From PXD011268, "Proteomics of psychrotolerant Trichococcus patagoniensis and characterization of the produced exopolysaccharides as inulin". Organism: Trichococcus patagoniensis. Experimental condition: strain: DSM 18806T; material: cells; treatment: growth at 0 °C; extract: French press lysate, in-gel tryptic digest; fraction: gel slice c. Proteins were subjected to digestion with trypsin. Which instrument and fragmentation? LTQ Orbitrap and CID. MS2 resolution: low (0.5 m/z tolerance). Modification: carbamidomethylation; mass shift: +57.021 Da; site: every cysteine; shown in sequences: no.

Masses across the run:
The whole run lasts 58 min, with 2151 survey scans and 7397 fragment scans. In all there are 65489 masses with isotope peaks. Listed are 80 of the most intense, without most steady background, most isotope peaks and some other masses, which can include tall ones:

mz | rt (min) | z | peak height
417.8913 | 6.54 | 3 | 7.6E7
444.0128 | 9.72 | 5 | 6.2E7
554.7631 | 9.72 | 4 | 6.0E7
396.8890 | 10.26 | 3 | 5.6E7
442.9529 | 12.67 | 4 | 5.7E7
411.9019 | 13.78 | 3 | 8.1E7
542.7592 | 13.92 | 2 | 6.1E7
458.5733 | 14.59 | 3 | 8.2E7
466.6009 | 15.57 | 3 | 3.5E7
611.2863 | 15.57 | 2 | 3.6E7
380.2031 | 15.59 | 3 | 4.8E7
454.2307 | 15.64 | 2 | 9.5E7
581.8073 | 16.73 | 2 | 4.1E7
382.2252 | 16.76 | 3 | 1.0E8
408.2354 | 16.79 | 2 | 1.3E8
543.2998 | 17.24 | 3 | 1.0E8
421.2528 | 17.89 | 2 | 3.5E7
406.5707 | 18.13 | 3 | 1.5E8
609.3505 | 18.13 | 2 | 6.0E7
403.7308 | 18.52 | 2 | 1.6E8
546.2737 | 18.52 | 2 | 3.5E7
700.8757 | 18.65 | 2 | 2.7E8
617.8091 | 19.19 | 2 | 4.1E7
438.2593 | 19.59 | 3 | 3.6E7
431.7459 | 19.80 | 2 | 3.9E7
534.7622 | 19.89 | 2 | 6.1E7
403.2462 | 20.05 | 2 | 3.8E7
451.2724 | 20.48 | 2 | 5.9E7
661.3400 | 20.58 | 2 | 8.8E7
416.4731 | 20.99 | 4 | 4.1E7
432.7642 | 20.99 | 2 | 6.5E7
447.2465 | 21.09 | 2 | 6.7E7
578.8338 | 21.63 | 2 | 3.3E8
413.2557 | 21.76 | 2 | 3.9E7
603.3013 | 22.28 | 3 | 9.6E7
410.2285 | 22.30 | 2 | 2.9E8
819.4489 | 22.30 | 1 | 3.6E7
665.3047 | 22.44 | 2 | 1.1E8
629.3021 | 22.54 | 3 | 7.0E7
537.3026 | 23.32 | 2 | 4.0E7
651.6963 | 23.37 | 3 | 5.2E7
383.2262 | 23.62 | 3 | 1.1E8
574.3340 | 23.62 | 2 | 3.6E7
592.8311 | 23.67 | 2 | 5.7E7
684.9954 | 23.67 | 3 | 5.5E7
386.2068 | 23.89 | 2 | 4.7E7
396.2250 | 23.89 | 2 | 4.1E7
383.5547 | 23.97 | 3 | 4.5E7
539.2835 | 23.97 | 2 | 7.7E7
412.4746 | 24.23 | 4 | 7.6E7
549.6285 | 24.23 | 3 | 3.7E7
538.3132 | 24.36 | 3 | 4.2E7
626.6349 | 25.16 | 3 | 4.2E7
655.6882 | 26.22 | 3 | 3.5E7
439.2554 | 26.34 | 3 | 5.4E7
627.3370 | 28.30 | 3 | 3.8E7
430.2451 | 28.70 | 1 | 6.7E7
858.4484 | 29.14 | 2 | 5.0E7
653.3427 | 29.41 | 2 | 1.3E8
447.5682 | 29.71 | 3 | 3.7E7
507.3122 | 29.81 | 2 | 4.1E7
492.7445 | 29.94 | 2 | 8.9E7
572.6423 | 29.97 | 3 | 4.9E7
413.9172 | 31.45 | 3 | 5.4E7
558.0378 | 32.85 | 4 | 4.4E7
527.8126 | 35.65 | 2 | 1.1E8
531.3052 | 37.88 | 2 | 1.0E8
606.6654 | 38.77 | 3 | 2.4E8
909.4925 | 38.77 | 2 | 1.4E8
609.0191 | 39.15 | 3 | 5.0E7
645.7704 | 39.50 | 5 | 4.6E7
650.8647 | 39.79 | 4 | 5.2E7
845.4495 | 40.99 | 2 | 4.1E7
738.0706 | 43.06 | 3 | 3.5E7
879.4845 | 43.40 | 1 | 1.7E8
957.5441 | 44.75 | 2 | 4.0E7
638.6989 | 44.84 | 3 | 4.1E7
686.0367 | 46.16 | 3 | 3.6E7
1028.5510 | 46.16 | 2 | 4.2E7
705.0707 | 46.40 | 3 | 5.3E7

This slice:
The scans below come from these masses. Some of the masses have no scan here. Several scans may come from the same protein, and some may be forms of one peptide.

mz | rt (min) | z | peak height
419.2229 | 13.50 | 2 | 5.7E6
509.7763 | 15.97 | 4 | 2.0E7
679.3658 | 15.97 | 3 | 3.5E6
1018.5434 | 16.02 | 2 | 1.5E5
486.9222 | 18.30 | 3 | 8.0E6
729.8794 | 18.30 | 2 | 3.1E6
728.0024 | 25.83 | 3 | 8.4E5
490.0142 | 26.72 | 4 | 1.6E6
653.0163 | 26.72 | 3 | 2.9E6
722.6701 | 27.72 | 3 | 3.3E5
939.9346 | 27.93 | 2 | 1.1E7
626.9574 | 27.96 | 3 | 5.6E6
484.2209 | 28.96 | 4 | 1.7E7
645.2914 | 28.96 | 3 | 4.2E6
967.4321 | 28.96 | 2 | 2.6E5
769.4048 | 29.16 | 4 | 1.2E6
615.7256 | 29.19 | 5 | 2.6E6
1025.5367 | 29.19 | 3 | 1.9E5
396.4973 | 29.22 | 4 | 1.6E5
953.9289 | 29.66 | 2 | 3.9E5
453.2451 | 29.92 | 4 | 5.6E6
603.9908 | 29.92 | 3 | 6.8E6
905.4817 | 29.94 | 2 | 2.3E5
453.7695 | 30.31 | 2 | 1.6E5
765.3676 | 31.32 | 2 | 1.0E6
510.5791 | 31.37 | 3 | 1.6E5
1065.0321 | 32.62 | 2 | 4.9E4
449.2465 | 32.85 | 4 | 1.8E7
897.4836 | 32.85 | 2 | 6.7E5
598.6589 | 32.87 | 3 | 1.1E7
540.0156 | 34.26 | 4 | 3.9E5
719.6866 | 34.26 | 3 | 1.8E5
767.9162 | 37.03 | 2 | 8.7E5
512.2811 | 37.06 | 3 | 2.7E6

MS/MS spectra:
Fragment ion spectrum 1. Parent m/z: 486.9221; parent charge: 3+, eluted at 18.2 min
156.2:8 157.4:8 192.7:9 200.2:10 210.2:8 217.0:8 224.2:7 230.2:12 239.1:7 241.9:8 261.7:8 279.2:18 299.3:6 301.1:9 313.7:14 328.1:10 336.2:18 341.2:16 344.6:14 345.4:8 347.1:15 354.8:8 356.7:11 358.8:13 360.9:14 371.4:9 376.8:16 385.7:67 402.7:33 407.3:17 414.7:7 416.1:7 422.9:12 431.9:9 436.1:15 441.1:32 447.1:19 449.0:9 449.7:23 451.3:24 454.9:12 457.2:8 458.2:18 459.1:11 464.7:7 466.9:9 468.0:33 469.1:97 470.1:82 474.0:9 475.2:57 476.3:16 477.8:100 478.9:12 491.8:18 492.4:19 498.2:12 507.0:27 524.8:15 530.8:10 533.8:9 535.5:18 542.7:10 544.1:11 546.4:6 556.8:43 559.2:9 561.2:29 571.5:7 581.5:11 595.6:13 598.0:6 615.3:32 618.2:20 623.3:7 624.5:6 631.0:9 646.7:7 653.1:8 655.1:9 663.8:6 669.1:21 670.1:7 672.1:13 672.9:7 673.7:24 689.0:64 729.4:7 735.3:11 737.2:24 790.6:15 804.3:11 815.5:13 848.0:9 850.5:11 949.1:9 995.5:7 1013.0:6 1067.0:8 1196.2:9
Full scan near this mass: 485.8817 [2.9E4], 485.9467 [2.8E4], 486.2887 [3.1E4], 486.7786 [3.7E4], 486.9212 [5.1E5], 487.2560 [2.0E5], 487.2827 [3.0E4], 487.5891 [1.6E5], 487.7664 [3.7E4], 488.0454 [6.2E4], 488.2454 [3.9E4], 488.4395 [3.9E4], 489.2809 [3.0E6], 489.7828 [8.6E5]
Best candidate: TKVYYDQDVTVK
Assignment confidence: secure, 99%
Protein: Ketol-acid reductoisomerase (NADP(+)) (ilvC, A0A2T5IKW6)
Fragment assignments: 347.1 = y3; 561.2 = y5; 689.0 = y6; 804.3 = y7; 402.7 = y7++; 615.3 = y10++; 655.1 = b5; 328.1 = b5++; 385.7 = b6++; 449.7 = b7++; 556.8 = b9++; 544.1 = y5-NH3; 498.2 = b8-H2O++; 301.1 = a3; 441.1 = b7-H2O++ or b7-NH3++; 475.2 = b4-NH3 or y8-H2O++

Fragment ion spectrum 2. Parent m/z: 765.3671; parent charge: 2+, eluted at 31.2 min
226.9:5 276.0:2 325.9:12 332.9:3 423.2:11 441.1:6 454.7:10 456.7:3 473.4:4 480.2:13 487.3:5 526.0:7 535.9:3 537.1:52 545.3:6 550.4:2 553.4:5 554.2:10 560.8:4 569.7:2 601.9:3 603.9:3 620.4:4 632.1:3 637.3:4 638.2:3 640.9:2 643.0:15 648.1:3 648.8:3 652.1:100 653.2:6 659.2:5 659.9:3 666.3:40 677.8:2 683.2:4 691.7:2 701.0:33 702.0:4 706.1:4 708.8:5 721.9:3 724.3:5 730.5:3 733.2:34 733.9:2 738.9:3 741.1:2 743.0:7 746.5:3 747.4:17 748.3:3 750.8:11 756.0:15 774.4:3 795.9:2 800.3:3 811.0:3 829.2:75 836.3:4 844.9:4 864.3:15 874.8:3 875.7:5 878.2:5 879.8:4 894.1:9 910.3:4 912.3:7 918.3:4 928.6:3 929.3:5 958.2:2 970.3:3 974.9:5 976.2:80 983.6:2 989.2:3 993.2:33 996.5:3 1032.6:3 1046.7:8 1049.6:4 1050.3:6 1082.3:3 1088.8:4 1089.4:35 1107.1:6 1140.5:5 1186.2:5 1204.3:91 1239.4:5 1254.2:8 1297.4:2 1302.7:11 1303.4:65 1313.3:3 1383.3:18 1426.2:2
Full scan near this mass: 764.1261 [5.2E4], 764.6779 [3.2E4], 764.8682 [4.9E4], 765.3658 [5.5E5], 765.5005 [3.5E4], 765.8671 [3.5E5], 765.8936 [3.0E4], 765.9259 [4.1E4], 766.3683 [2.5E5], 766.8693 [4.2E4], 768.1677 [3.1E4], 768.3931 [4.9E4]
Best candidate: LIVDLM[Oxidation]YEGGM[Oxidation]EK
Assignment confidence: secure, 99%
Protein: Ketol-acid reductoisomerase (NADP(+)) (ilvC, A0A2T5IKW6)
Fragment assignments: 276.0 = y2; 480.2 = y4; 537.1 = y5; 666.3 = y6; 829.2 = y7; 976.2 = y8; 1089.4 = y9; 1204.3 = y10; 1303.4 = y11; 652.1 = y11++; 226.9 = b2; 325.9 = b3; 441.1 = b4; 554.2 = b5; 864.3 = b7; 993.2 = b8; 1050.3 = b9; 1383.3 = b12; 648.1 = y6-H2O; 958.2 = y8-H2O; 683.2 = b6-H2O; 423.2 = y3 or b4-H2O; 756.0 = parent-H2O++

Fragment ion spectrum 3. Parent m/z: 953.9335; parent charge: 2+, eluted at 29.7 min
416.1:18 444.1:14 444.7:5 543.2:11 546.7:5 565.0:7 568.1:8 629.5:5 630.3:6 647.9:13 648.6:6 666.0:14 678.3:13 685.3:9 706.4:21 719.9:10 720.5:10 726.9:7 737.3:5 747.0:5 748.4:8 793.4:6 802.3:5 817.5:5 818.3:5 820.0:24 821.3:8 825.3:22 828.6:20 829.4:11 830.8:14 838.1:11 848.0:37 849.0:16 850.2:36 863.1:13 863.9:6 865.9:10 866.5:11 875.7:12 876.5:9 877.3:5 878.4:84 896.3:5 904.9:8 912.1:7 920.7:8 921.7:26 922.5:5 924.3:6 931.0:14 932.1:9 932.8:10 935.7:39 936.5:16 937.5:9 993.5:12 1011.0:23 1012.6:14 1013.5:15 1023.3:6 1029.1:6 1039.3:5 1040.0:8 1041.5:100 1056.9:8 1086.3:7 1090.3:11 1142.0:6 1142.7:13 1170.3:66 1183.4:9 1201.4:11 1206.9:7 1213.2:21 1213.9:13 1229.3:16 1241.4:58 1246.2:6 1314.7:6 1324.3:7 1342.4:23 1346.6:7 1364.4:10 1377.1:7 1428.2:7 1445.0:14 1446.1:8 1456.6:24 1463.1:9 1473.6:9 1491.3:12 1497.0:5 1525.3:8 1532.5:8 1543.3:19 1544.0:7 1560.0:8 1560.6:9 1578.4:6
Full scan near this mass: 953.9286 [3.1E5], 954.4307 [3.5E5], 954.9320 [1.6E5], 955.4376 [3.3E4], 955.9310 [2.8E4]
Best candidate: YSISNTAEYGDYVS[Formyl]GPR
Assignment confidence: favoured, 70%
Protein: Ketol-acid reductoisomerase (NADP(+)) (ilvC, A0A2T5IKW6), if the peptide is right
Fragment assignments: 444.1 = y4; 543.2 = y5; 706.4 = y6; 821.3 = y7; 878.4 = y8; 1041.5 = y9; 1170.3 = y10; 1241.4 = y11; 1342.4 = y12; 1456.6 = y13; 1543.3 = y14; 565.0 = b5; 666.0 = b6; 737.3 = b7; 1086.3 = b10; 1201.4 = b11; 1364.4 = b12; 1578.4 = b14; 1023.3 = y9-H2O; 1183.4 = b11-H2O; 1560.6 = b14-H2O

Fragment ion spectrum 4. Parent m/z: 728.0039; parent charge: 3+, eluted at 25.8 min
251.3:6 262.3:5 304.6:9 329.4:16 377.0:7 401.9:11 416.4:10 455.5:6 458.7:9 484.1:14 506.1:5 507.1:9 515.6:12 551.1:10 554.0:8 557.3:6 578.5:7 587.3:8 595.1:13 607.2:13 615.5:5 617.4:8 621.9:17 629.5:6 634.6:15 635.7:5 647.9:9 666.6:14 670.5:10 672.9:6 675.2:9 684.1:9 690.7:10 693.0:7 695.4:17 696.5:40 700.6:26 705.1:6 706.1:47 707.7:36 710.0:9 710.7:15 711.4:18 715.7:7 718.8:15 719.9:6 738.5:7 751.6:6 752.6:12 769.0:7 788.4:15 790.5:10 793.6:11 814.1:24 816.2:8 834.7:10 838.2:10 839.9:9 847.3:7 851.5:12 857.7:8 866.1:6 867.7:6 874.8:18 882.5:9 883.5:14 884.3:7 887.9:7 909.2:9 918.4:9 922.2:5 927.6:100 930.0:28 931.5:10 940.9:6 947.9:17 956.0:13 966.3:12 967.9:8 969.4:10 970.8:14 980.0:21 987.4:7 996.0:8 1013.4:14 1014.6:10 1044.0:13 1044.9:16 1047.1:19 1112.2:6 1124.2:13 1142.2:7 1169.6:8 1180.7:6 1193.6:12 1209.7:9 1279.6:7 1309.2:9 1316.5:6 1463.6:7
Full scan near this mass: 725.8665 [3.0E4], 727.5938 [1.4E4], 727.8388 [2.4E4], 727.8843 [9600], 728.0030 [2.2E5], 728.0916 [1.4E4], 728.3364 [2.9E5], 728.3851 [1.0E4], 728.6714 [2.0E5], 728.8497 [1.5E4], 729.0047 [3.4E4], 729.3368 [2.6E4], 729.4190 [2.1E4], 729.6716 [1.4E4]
Best candidate: M[Oxidation]RYSISNTAEYGDYVSGPR
Assignment confidence: secure, 99%
Protein: Ketol-acid reductoisomerase (NADP(+)) (ilvC, A0A2T5IKW6)
Fragment assignments: 329.4 = y3; 416.4 = y4; 1013.4 = y9; 507.1 = y9++; 607.2 = y11++; 554.0 = b4; 969.4 = b8; 1169.6 = b10; 695.4 = b12++; 834.7 = b14++; 927.6 = b16++; 956.0 = b17++; 706.1 = y13-H2O++

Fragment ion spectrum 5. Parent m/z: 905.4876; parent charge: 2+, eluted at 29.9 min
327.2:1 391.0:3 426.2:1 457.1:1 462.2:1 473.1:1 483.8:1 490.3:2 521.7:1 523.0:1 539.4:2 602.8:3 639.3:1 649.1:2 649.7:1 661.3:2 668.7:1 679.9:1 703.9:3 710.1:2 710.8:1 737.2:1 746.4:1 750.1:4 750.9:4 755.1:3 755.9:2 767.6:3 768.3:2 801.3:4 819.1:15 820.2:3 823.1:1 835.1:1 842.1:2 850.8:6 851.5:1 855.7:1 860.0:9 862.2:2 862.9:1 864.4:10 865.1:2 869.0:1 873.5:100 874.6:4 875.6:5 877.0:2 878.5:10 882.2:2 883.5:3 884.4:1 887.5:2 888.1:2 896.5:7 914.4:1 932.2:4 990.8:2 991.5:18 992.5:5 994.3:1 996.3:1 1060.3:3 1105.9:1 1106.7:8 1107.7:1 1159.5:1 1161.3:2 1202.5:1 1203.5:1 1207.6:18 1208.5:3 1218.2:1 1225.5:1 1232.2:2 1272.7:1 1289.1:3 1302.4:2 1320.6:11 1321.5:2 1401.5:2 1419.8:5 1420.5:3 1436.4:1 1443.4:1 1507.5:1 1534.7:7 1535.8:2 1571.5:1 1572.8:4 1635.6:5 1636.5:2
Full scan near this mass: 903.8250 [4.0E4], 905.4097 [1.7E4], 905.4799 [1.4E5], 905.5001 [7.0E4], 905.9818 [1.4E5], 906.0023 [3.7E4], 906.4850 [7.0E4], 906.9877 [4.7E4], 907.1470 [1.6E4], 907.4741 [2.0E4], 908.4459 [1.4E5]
Best candidate: M[Oxidation]KDVLTDIQTGAFAKR
Assignment confidence: secure, 99%
Protein: Ketol-acid reductoisomerase (NADP(+)) (ilvC, A0A2T5IKW6)
Fragment assignments: 649.1 = y6; 878.5 = y8; 991.5 = y9; 1207.6 = y11; 1320.6 = y12; 1419.8 = y13; 1534.7 = y14; 391.0 = b3; 819.1 = b7; 932.2 = b8; 1060.3 = b9; 1635.6 = b15; 801.3 = b7-H2O; 896.5 = parent-H2O++; 820.2 = b7 isotope; 992.5 = y9 isotope; 1208.5 = y11 isotope; 1321.5 = y12 isotope; 1535.8 = y14 isotope; 1636.5 = b15 isotope

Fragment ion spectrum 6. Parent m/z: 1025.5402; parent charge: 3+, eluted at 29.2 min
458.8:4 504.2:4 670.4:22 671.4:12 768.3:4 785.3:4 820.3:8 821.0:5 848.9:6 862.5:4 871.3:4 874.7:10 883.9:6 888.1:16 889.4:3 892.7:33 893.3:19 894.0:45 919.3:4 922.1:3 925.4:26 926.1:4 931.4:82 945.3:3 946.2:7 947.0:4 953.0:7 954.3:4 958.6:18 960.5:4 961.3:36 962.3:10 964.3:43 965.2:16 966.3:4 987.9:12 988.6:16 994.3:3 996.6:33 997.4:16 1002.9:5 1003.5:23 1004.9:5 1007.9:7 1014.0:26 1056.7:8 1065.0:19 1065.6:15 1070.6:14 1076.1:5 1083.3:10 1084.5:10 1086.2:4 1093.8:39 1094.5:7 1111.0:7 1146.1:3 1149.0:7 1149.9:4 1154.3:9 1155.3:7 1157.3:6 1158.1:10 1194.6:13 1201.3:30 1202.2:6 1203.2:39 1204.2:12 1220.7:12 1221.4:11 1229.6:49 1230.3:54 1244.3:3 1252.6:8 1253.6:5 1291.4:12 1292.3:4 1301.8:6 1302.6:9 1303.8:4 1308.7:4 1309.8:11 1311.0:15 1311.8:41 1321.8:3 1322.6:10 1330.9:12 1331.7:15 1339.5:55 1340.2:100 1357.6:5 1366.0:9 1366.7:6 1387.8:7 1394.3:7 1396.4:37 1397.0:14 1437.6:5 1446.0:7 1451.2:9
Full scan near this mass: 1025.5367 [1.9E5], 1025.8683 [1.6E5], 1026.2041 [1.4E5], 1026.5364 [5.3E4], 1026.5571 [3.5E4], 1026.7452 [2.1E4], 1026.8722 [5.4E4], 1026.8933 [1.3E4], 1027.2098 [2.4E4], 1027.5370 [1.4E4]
Best candidate: IAVIGYGSQGHAHSQNLRDNGNDVIIGIR
Assignment confidence: secure, 99%
Protein: Ketol-acid reductoisomerase (NADP(+)) (ilvC, A0A2T5IKW6)
Fragment assignments: 670.4 = y6; 1070.6 = y10; 892.7 = y16++; 961.3 = y17++; 996.6 = y18++; 1065.0 = y19++; 1093.8 = y20++; 1158.1 = y21++; 1201.3 = y22++; 1229.6 = y23++; 820.3 = y23+++; 1311.0 = y24++; 874.7 = y24+++; 1339.5 = y25++; 1396.4 = y26++; 931.4 = y26+++; 1446.0 = y27++; 964.3 = y27+++; 889.4 = b9; 1003.5 = b19++; 1203.2 = b23++; 1252.6 = b24++; 1366.0 = b26++; 1394.3 = b27++; 1451.2 = b28++; 1220.7 = y23-H2O++; 1330.9 = y25-H2O++; 671.4 = y6 isotope

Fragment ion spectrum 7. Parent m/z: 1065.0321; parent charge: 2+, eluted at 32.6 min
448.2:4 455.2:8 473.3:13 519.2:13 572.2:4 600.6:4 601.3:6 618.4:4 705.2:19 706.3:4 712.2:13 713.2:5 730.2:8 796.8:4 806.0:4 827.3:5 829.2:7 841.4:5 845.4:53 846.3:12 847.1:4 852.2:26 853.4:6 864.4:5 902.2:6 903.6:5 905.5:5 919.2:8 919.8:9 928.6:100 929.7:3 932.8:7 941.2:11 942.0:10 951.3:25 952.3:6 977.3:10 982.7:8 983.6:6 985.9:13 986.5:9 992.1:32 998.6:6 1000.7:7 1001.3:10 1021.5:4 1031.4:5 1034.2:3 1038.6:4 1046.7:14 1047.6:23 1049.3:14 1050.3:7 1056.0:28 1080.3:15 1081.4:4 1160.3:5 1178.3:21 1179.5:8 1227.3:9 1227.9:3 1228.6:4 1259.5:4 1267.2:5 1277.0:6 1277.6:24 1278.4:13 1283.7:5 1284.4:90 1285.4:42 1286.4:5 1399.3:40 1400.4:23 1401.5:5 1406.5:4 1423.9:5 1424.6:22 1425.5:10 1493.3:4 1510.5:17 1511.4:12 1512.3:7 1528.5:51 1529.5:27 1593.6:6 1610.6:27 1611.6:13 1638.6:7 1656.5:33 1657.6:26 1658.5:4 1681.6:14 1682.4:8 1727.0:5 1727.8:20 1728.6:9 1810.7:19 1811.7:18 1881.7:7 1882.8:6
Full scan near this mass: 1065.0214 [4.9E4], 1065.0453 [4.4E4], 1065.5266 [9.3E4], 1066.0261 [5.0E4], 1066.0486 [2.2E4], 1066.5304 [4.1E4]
Best candidate: SADKAKEDGFEVFSVAEATK
Assignment confidence: secure, 99%
Protein: Ketol-acid reductoisomerase (NADP(+)) (ilvC, A0A2T5IKW6)
Fragment assignments: 448.2 = y4; 519.2 = y5; 705.2 = y7; 852.2 = y8; 951.3 = y9; 1080.3 = y10; 1227.3 = y11; 1284.4 = y12; 1399.3 = y13; 1528.5 = y14; 1656.5 = y15; 1727.8 = y16; 864.4 = y16++; 928.6 = y17++; 985.9 = y18++; 730.2 = b7; 845.4 = b8; 902.2 = b9; 1049.3 = b10; 1178.3 = b11; 1277.6 = b12; 1424.6 = b13; 1610.6 = b15; 1681.6 = b16; 1810.7 = b17; 1881.7 = b18; 992.1 = b19++; 1510.5 = y14-H2O; 1638.6 = y15-H2O; 455.2 = b5-H2O; 712.2 = b7-H2O; 827.3 = b8-H2O; 1031.4 = b10-H2O; 1160.3 = b11-H2O; 1259.5 = b12-H2O; 1406.5 = b13-H2O; 1593.6 = b15-NH3; 1056.0 = parent-H2O++; 706.3 = y7 isotope; 846.3 = b8 isotope; 853.4 = y8 isotope; 952.3 = y9 isotope; 1050.3 = b10 isotope; 1081.4 = y10 isotope; 1179.5 = b11 isotope; 1278.4 = b12 isotope; 1285.4 = y12 isotope; 1400.4 = y13 isotope; 1425.5 = b13 isotope; 1529.5 = y14 isotope; 1611.6 = b15 isotope; 1657.6 = y15 isotope; 1728.6 = y16 isotope; 1811.7 = b17 isotope; 1882.8 = b18 isotope

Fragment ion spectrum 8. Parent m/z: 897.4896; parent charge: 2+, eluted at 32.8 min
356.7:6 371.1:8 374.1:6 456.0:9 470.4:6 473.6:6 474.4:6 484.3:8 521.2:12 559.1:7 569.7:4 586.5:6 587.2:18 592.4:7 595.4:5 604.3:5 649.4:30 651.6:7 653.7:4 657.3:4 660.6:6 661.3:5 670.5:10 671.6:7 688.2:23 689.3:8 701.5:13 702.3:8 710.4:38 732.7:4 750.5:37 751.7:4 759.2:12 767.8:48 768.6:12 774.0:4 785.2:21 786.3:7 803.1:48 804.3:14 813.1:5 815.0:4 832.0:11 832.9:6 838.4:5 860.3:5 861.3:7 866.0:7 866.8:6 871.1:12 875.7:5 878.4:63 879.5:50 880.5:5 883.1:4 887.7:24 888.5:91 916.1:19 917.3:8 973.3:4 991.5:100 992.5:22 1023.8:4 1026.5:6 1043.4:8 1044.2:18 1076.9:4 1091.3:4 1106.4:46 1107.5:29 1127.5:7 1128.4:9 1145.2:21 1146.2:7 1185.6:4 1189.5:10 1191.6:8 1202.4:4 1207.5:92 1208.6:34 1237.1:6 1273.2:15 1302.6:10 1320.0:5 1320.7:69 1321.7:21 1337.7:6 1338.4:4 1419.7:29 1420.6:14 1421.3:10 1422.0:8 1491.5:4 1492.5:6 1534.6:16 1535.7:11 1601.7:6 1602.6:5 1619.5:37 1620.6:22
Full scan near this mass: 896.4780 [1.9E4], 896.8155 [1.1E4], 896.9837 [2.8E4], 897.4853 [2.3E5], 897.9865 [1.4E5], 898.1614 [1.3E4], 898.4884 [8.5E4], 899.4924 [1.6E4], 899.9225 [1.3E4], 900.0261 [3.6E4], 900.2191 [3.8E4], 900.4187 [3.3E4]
Compared with scan 5, the neutral mass is about 16.00 Da lighter. Recurring here: scan 5's y6, y8, y9, y11, y12, y13 and y14. Moved by the same mass: scan 5's b7 to 803.1, b8 to 916.1, b9 to 1044.2, b15 to 1619.5.
Best candidate: MKDVLTDIQTGAFAKR
Assignment confidence: secure, 99%
Protein: Ketol-acid reductoisomerase (NADP(+)) (ilvC, A0A2T5IKW6)
Fragment assignments: 374.1 = y3; 521.2 = y4; 592.4 = y5; 649.4 = y6; 750.5 = y7; 878.4 = y8; 991.5 = y9; 1106.4 = y10; 1207.5 = y11; 604.3 = y11++; 1320.7 = y12; 1419.7 = y13; 710.4 = y13++; 1534.6 = y14; 767.8 = y14++; 832.0 = y15++; 587.2 = b5; 688.2 = b6; 803.1 = b7; 916.1 = b8; 1044.2 = b9; 1202.4 = b11; 1491.5 = b14; 1619.5 = b15; 860.3 = y8-H2O; 861.3 = y8-NH3; 1189.5 = y11-H2O; 1302.6 = y12-H2O; 701.5 = y13-H2O++; 456.0 = b4-H2O; 785.2 = b7-H2O; 1026.5 = b9-H2O; 1127.5 = b10-H2O; 1128.4 = b10-NH3; 1185.6 = b11-NH3; 1601.7 = b15-H2O; 559.1 = a5; 888.5 = parent-H2O++; 689.3 = b6 isotope; 751.7 = y7 isotope; 804.3 = b7 isotope; 917.3 = b8 isotope; 992.5 = y9 isotope; 1107.5 = y10 isotope; 1208.6 = y11 isotope; 1321.7 = y12 isotope; 1535.7 = y14 isotope; 1620.6 = b15 isotope

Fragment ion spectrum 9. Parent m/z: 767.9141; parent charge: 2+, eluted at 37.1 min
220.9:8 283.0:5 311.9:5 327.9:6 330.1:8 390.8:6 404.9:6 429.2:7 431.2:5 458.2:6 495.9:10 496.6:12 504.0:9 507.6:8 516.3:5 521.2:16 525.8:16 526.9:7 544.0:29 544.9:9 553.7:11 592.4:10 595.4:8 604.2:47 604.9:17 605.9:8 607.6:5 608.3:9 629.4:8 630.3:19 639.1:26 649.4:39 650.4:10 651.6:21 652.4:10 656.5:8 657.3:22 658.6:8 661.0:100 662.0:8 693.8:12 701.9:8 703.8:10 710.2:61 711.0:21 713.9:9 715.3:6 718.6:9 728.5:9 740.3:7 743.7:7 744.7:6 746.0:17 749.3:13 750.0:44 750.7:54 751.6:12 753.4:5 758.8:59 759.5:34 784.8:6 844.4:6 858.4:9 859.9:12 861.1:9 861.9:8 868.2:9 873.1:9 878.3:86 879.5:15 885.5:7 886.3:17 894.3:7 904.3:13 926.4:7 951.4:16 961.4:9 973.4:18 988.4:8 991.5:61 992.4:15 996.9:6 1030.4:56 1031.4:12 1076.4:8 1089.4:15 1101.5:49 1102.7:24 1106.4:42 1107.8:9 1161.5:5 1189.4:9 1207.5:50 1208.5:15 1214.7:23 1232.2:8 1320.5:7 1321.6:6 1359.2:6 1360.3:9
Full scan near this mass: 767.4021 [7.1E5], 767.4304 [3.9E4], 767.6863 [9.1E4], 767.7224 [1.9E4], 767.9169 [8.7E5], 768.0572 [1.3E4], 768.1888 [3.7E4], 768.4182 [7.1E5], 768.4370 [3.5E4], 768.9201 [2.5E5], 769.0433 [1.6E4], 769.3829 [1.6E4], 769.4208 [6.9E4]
Relative to scan 8, this peptide measures about 259.15 Da lighter. The peaks in common include scan 8's y7, y8, y9, y10, y11, y11++, y12 and y13++. Moved by the same mass: scan 8's b5 to 327.9 (b3 here), b6 to 429.2 (b4 here), b7 to 544.0 (b5 here), b8 to 657.3 (b6 here).
Best candidate: DVLTDIQTGAFAKR
Assignment confidence: secure, 99%
Protein: Ketol-acid reductoisomerase (NADP(+)) (ilvC, A0A2T5IKW6)
Fragment assignments: 521.2 = y4; 592.4 = y5; 649.4 = y6; 750.7 = y7; 878.3 = y8; 991.5 = y9; 1106.4 = y10; 553.7 = y10++; 1207.5 = y11; 604.2 = y11++; 1320.5 = y12; 661.0 = y12++; 710.2 = y13++; 327.9 = b3; 429.2 = b4; 544.0 = b5; 657.3 = b6; 886.3 = b8; 1161.5 = b11; 973.4 = y9-H2O; 1089.4 = y10-NH3; 639.1 = b6-H2O; 868.2 = b8-H2O; 926.4 = b9-NH3; 516.3 = a5; 758.8 = parent-H2O++; 544.9 = b5 isotope; 650.4 = y6 isotope; 751.6 = y7 isotope; 879.5 = y8 isotope; 992.4 = y9 isotope; 1208.5 = y11 isotope; 1321.6 = y12 isotope

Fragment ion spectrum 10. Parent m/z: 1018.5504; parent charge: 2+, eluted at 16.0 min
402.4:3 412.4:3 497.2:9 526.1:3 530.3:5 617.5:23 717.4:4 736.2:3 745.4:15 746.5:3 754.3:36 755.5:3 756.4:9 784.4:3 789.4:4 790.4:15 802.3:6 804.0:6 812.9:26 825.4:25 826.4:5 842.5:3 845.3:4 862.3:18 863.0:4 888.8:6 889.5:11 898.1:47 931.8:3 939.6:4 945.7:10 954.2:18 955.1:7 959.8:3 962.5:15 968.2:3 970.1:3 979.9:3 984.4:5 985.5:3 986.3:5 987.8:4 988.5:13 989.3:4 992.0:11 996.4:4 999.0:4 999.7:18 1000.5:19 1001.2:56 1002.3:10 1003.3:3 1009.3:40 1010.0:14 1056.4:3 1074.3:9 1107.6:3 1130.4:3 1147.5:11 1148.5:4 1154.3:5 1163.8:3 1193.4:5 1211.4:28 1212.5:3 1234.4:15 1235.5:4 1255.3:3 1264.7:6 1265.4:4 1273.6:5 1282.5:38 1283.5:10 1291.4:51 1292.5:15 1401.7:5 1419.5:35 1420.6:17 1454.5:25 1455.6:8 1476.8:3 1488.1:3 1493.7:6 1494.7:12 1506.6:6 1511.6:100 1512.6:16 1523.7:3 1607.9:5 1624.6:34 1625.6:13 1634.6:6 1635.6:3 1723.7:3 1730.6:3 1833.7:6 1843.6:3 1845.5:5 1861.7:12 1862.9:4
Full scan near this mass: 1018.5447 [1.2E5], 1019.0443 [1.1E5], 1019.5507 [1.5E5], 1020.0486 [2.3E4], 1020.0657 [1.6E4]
Best candidate: KIAVIGYGSQGHAHSQNLR
Assignment confidence: secure, 99%
Protein: Ketol-acid reductoisomerase (NADP(+)) (ilvC, A0A2T5IKW6)
Fragment assignments: 530.3 = y4; 754.3 = y6; 825.4 = y7; 962.5 = y8; 1147.5 = y10; 1234.4 = y11; 1291.4 = y12; 1454.5 = y13; 1511.6 = y14; 756.4 = y14++; 1624.6 = y15; 812.9 = y15++; 1723.7 = y16; 862.3 = y16++; 898.1 = y17++; 954.2 = y18++; 745.4 = b7; 802.3 = b8; 889.5 = b9; 1074.3 = b11; 1211.4 = b12; 1282.5 = b13; 1419.5 = b14; 1506.6 = b15; 1634.6 = b16; 1861.7 = b18; 736.2 = y6-H2O; 1130.4 = y10-NH3; 1493.7 = y14-H2O; 784.4 = b8-H2O; 1000.5 = b10-NH3; 1056.4 = b11-H2O; 1193.4 = b12-H2O; 1265.4 = b13-NH3; 1401.7 = b14-H2O; 1730.6 = b17-H2O; 497.2 = a5; 717.4 = a7; 617.5 = y5 or y11++; 1009.3 = parent-H2O++; 746.5 = b7 isotope; 755.5 = y6 isotope; 826.4 = y7 isotope; 1148.5 = y10 isotope; 1212.5 = b12 isotope; 1235.5 = y11 isotope; 1283.5 = b13 isotope; 1292.5 = y12 isotope; 1420.6 = b14 isotope; 1455.6 = y13 isotope; 1512.6 = y14 isotope; 1625.6 = y15 isotope; 1635.6 = b16 isotope

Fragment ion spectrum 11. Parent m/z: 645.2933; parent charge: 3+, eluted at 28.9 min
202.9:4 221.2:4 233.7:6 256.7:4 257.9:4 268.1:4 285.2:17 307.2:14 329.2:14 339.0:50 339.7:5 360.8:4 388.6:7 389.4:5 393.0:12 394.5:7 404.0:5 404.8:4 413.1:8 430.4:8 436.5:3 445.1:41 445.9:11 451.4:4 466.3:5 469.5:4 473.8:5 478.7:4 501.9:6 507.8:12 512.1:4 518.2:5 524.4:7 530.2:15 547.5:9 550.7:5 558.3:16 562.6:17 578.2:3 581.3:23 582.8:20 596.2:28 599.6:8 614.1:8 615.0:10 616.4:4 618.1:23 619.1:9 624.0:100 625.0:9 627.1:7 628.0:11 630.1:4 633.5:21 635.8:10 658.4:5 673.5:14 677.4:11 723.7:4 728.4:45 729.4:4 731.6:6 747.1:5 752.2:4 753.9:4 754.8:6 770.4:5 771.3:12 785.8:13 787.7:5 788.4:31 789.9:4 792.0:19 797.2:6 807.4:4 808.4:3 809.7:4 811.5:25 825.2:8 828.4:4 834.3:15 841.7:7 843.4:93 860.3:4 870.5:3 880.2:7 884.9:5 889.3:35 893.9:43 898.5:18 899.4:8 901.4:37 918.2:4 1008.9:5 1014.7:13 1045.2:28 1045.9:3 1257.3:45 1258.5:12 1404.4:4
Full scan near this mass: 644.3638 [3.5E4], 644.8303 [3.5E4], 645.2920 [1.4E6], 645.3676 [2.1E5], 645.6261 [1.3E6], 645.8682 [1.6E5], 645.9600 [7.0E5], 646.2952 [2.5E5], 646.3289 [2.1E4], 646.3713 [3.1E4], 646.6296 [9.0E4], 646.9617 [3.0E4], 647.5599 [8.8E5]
Best candidate: FTDDYKAGFPDFHAM[Oxidation]R
Assignment confidence: secure, 99%
Protein: Ketol-acid reductoisomerase (NADP(+)) (ilvC, A0A2T5IKW6)
Fragment assignments: 393.0 = y3; 530.2 = y4; 677.4 = y5; 339.0 = y5++; 792.0 = y6; 889.3 = y7; 445.1 = y7++; 547.5 = y9++; 582.8 = y10++; 728.4 = y12++; 785.8 = y13++; 843.4 = y14++; 893.9 = y15++; 596.2 = y15+++; 770.4 = b6; 1045.2 = b9; 1257.3 = b11; 1404.4 = b12; 771.3 = b13++; 512.1 = y4-H2O; 834.3 = y14-H2O++; 624.0 = b5-H2O; 752.2 = b6-H2O; 562.6 = y14+++ or b10-H2O++; 625.0 = b5-H2O isotope; 1258.5 = b11 isotope

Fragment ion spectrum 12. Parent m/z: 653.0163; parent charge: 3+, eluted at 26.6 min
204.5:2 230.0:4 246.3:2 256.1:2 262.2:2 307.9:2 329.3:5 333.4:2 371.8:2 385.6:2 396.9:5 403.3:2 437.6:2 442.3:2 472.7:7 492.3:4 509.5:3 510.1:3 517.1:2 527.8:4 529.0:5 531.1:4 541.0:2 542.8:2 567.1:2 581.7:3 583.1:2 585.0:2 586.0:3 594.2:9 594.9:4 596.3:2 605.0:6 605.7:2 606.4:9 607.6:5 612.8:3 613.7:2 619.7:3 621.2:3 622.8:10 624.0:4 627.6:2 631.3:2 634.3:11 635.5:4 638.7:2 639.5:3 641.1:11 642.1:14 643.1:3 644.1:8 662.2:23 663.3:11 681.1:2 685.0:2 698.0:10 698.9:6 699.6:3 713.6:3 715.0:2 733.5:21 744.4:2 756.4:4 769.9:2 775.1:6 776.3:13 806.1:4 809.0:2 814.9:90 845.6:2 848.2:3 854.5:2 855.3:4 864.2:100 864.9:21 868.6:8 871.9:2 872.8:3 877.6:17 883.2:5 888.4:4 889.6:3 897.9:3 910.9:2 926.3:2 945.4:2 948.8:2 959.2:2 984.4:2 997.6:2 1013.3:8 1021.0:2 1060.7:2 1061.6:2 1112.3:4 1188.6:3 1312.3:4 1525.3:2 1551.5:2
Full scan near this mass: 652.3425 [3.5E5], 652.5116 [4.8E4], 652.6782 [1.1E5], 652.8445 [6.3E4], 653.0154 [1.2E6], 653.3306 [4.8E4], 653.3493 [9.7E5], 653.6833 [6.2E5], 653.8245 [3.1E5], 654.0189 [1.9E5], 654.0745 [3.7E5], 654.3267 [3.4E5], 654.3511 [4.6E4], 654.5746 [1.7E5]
Best candidate: TKVYYDQDVTVKALEGK
Assignment confidence: secure, 99%
Protein: Ketol-acid reductoisomerase (NADP(+)) (ilvC, A0A2T5IKW6)
Fragment assignments: 845.6 = y8; 472.7 = y9++; 594.2 = y11++; 733.5 = y13++; 814.9 = y14++; 864.2 = y15++; 329.3 = b3; 492.3 = b4; 1013.3 = b8; 756.4 = b13++; 877.6 = b15++

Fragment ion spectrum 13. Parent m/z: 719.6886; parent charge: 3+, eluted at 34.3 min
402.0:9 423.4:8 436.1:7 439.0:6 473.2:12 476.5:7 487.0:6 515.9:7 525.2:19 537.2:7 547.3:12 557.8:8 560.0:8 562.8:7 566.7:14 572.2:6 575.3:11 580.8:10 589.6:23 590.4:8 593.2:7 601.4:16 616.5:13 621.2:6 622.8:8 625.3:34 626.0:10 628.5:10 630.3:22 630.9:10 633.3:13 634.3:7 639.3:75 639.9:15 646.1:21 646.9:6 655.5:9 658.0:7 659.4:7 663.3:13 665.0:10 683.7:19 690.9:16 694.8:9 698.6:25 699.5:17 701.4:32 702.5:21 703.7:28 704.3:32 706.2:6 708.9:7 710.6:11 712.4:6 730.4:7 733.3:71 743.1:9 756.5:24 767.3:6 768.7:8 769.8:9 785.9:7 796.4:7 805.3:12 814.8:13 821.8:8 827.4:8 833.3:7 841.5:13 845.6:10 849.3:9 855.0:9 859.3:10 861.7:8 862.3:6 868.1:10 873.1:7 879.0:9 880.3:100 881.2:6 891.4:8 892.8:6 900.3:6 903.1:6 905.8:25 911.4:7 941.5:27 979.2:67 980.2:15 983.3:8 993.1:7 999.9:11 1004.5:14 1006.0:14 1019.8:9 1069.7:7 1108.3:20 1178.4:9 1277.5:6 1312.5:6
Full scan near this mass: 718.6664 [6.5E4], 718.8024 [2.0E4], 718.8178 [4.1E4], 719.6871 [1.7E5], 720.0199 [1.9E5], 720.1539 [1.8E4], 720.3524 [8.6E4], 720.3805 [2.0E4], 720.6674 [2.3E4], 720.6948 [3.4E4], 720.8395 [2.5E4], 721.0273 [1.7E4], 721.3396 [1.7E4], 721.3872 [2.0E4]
Against scan 7, the neutral mass is about 27.99 Da heavier. The peaks in common include that scan's b7, b11 and b12. Shifted by that mass, divided by the ion's charge: scan 7's b19++ to 1006.0, y5 to 547.3, y7 to 733.3, y8 to 880.3, y9 to 979.2.
Best candidate: SADKAKEDGFEVFSVAEAT[Formyl]K
Assignment confidence: probable, 90%
Protein: Ketol-acid reductoisomerase (NADP(+)) (ilvC, A0A2T5IKW6)
Fragment assignments: 547.3 = y5; 646.1 = y6; 733.3 = y7; 880.3 = y8; 979.2 = y9; 1108.3 = y10; 1312.5 = y12; 999.9 = y18++; 402.0 = b4; 473.2 = b5; 601.4 = b6; 730.4 = b7; 525.2 = b10++; 1178.4 = b11; 589.6 = b11++; 1277.5 = b12; 639.3 = b12++; 756.5 = b14++; 841.5 = b16++; 905.8 = b17++; 941.5 = b18++; 1006.0 = b19++; 862.3 = y8-H2O; 630.3 = b12-H2O++; 704.3 = b13-NH3++ or b13-H2O++; 881.2 = y8 isotope; 980.2 = y9 isotope

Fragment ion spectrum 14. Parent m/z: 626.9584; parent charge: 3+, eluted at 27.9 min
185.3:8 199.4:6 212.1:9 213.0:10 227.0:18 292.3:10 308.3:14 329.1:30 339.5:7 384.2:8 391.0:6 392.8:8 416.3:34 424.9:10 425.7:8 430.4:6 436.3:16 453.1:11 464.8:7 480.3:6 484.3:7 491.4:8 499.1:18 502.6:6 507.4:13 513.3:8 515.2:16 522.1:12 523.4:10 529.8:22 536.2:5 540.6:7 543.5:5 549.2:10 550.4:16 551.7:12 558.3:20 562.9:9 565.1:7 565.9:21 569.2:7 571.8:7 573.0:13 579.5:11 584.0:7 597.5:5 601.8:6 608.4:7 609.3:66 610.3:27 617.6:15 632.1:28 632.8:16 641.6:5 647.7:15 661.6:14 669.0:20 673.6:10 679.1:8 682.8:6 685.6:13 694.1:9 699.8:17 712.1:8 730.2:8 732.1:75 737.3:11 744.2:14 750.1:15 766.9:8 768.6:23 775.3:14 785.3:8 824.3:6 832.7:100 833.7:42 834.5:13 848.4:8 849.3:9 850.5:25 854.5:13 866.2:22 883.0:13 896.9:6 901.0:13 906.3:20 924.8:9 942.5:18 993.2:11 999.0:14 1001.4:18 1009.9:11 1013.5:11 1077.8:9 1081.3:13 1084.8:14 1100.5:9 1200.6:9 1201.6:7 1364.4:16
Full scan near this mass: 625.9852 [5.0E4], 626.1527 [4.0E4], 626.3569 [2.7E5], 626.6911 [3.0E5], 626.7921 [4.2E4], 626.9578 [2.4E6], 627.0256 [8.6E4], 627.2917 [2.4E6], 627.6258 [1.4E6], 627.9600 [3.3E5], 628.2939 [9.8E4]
Relative to scan 4, the neutral mass is about 303.14 Da lighter. Shared peaks include that scan's y3, y4, y9 and y9++. Moved by the same mass, divided by the ion's charge: that scan's b10 to 866.2 (b8 here), b14++ to 682.8 (b12++ here).
Best candidate: YSISNTAEYGDYVSGPR
Assignment confidence: secure, 99%
Protein: Ketol-acid reductoisomerase (NADP(+)) (ilvC, A0A2T5IKW6)
Fragment assignments: 329.1 = y3; 416.3 = y4; 515.2 = y5; 339.5 = y6++; 850.5 = y8; 1013.5 = y9; 507.4 = y9++; 571.8 = y10++; 565.1 = b5; 737.3 = b7; 866.2 = b8; 1364.4 = b12; 682.8 = b12++; 732.1 = b13++; 775.3 = y7-H2O; 766.9 = b14-H2O++

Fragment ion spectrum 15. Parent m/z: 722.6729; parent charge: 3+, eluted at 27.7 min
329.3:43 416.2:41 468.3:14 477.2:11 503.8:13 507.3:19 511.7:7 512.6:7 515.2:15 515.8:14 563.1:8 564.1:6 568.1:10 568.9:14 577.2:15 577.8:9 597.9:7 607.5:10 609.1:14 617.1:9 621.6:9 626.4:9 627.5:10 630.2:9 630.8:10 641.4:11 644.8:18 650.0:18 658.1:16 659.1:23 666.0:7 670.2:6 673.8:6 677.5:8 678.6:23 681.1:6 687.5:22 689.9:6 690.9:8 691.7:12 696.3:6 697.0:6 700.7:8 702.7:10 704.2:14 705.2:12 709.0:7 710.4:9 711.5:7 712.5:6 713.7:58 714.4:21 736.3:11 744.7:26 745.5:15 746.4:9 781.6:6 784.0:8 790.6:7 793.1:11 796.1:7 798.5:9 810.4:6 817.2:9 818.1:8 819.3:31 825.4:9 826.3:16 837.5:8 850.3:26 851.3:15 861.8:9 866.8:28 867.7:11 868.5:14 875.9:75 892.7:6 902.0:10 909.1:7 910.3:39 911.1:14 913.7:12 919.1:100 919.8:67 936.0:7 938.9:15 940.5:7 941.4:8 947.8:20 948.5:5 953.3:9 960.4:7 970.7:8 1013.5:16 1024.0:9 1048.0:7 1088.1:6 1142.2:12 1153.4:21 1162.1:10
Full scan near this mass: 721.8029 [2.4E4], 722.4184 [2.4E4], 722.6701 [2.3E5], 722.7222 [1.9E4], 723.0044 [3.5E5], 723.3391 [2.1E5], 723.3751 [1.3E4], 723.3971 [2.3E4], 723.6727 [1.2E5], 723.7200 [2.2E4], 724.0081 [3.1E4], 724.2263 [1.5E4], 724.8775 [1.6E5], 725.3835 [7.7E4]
Relative to scan 4, this peptide measures about 15.99 Da lighter. The peaks in common include that scan's y3, y4, y9, y9++ and y11++. Moved by the same mass, divided by the ion's charge: scan 4's b8 to 953.3, b10 to 1153.4, b12++ to 687.5, b14++ to 826.3, b16++ to 919.1.
Best candidate: MRYSISNTAEYGDYVSGPR
Assignment confidence: secure, 99%
Protein: Ketol-acid reductoisomerase (NADP(+)) (ilvC, A0A2T5IKW6)
Fragment assignments: 329.3 = y3; 416.2 = y4; 515.2 = y5; 850.3 = y8; 1013.5 = y9; 507.3 = y9++; 607.5 = y11++; 658.1 = y12++; 953.3 = b8; 477.2 = b8++; 1153.4 = b10; 577.2 = b10++; 687.5 = b12++; 744.7 = b13++; 826.3 = b14++; 875.9 = b15++; 919.1 = b16++; 947.8 = b17++; 910.3 = b16-H2O++; 851.3 = y8 isotope

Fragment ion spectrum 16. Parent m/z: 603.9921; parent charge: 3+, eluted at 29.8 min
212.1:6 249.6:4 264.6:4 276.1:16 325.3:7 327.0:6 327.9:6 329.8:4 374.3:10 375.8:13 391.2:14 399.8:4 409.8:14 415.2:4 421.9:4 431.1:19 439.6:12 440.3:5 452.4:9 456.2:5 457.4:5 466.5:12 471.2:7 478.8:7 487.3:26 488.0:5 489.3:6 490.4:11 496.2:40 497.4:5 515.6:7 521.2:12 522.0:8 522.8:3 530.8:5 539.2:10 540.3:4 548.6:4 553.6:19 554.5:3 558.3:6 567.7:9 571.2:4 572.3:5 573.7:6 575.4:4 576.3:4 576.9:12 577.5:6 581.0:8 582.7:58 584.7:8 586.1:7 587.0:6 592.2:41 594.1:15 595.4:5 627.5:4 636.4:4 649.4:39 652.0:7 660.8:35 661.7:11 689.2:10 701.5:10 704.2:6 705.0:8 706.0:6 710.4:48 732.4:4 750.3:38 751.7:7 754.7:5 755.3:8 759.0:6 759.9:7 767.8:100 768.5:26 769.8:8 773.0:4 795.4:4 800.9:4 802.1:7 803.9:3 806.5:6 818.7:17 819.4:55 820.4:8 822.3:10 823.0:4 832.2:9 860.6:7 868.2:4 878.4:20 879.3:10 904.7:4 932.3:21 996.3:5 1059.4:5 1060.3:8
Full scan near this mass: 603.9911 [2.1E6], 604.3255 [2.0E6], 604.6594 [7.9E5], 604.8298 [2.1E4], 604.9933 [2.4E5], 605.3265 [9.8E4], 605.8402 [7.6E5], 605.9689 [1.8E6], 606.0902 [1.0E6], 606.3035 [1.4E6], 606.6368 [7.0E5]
Same neutral mass as scan 5, at another charge and at about the same time. Recurring here: scan 5's b3, b7, b8, b9, y6 and y8.
Best candidate: M[Oxidation]KDVLTDIQTGAFAKR
Assignment confidence: secure, 99%
Protein: Ketol-acid reductoisomerase (NADP(+)) (ilvC, A0A2T5IKW6)
Fragment assignments: 374.3 = y3; 521.2 = y4; 592.2 = y5; 649.4 = y6; 750.3 = y7; 375.8 = y7++; 878.4 = y8; 439.6 = y8++; 496.2 = y9++; 553.6 = y10++; 660.8 = y12++; 710.4 = y13++; 767.8 = y14++; 832.2 = y15++; 276.1 = b2; 391.2 = b3; 704.2 = b6; 819.4 = b7; 932.3 = b8; 466.5 = b8++; 1060.3 = b9; 818.7 = b15++; 732.4 = y7-H2O; 487.3 = y9-H2O++; 701.5 = y13-H2O++; 820.4 = b7 isotope; 879.3 = y8 isotope

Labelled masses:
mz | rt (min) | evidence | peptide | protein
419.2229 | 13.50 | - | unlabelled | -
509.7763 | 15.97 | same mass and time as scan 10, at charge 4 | KIAVIGYGSQGHAHSQNLR | ilvC
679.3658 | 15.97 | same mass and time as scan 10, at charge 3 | KIAVIGYGSQGHAHSQNLR | ilvC
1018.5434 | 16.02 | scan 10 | KIAVIGYGSQGHAHSQNLR | ilvC
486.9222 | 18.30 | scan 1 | TKVYYDQDVTVK | ilvC
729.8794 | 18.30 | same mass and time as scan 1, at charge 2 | TKVYYDQDVTVK | ilvC
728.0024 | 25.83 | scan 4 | M[Oxidation]RYSISNTAEYGDYVSGPR | ilvC
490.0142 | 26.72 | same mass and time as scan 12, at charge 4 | TKVYYDQDVTVKALEGK | ilvC
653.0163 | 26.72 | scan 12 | TKVYYDQDVTVKALEGK | ilvC
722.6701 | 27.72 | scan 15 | MRYSISNTAEYGDYVSGPR | ilvC
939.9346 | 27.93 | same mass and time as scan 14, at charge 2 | YSISNTAEYGDYVSGPR | ilvC
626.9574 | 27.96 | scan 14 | YSISNTAEYGDYVSGPR | ilvC
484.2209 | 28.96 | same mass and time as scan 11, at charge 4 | FTDDYKAGFPDFHAM[Oxidation]R | ilvC
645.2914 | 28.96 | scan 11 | FTDDYKAGFPDFHAM[Oxidation]R | ilvC
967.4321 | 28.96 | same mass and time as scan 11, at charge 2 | FTDDYKAGFPDFHAM[Oxidation]R | ilvC
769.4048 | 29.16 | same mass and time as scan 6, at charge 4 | IAVIGYGSQGHAHSQNLRDNGNDVIIGIR | ilvC
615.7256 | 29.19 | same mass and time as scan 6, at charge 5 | IAVIGYGSQGHAHSQNLRDNGNDVIIGIR | ilvC
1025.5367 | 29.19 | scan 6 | IAVIGYGSQGHAHSQNLRDNGNDVIIGIR | ilvC
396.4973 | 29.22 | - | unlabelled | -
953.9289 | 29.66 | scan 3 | YSISNTAEYGDYVS[Formyl]GPR (uncertain) | ilvC, if the peptide is right
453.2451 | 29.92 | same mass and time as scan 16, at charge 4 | M[Oxidation]KDVLTDIQTGAFAKR | ilvC
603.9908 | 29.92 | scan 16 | M[Oxidation]KDVLTDIQTGAFAKR | ilvC
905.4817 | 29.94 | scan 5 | M[Oxidation]KDVLTDIQTGAFAKR | ilvC
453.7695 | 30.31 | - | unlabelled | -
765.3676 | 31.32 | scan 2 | LIVDLM[Oxidation]YEGGM[Oxidation]EK | ilvC
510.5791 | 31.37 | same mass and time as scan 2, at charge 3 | LIVDLM[Oxidation]YEGGM[Oxidation]EK | ilvC
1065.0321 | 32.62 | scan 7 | SADKAKEDGFEVFSVAEATK | ilvC
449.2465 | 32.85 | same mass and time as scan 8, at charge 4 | MKDVLTDIQTGAFAKR | ilvC
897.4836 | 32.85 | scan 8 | MKDVLTDIQTGAFAKR | ilvC
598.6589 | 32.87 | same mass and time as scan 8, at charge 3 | MKDVLTDIQTGAFAKR | ilvC
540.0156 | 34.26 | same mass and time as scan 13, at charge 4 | SADKAKEDGFEVFSVAEAT[Formyl]K | ilvC
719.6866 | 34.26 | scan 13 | SADKAKEDGFEVFSVAEAT[Formyl]K | ilvC
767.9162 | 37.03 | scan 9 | DVLTDIQTGAFAKR | ilvC
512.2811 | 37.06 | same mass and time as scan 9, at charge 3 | DVLTDIQTGAFAKR | ilvC

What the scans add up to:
- Scans 1, 2, 4, 5, 6, 7, 8, 9, 10, 11, 12, 13, 14, 15 and 16: 11 peptides of Ketol-acid reductoisomerase (NADP(+)) (ilvC, A0A2T5IKW6). These scans cover residues 2-48, 52-71, 233-264 and 274-305 of its 331 residues. Scan 3 may belong here too.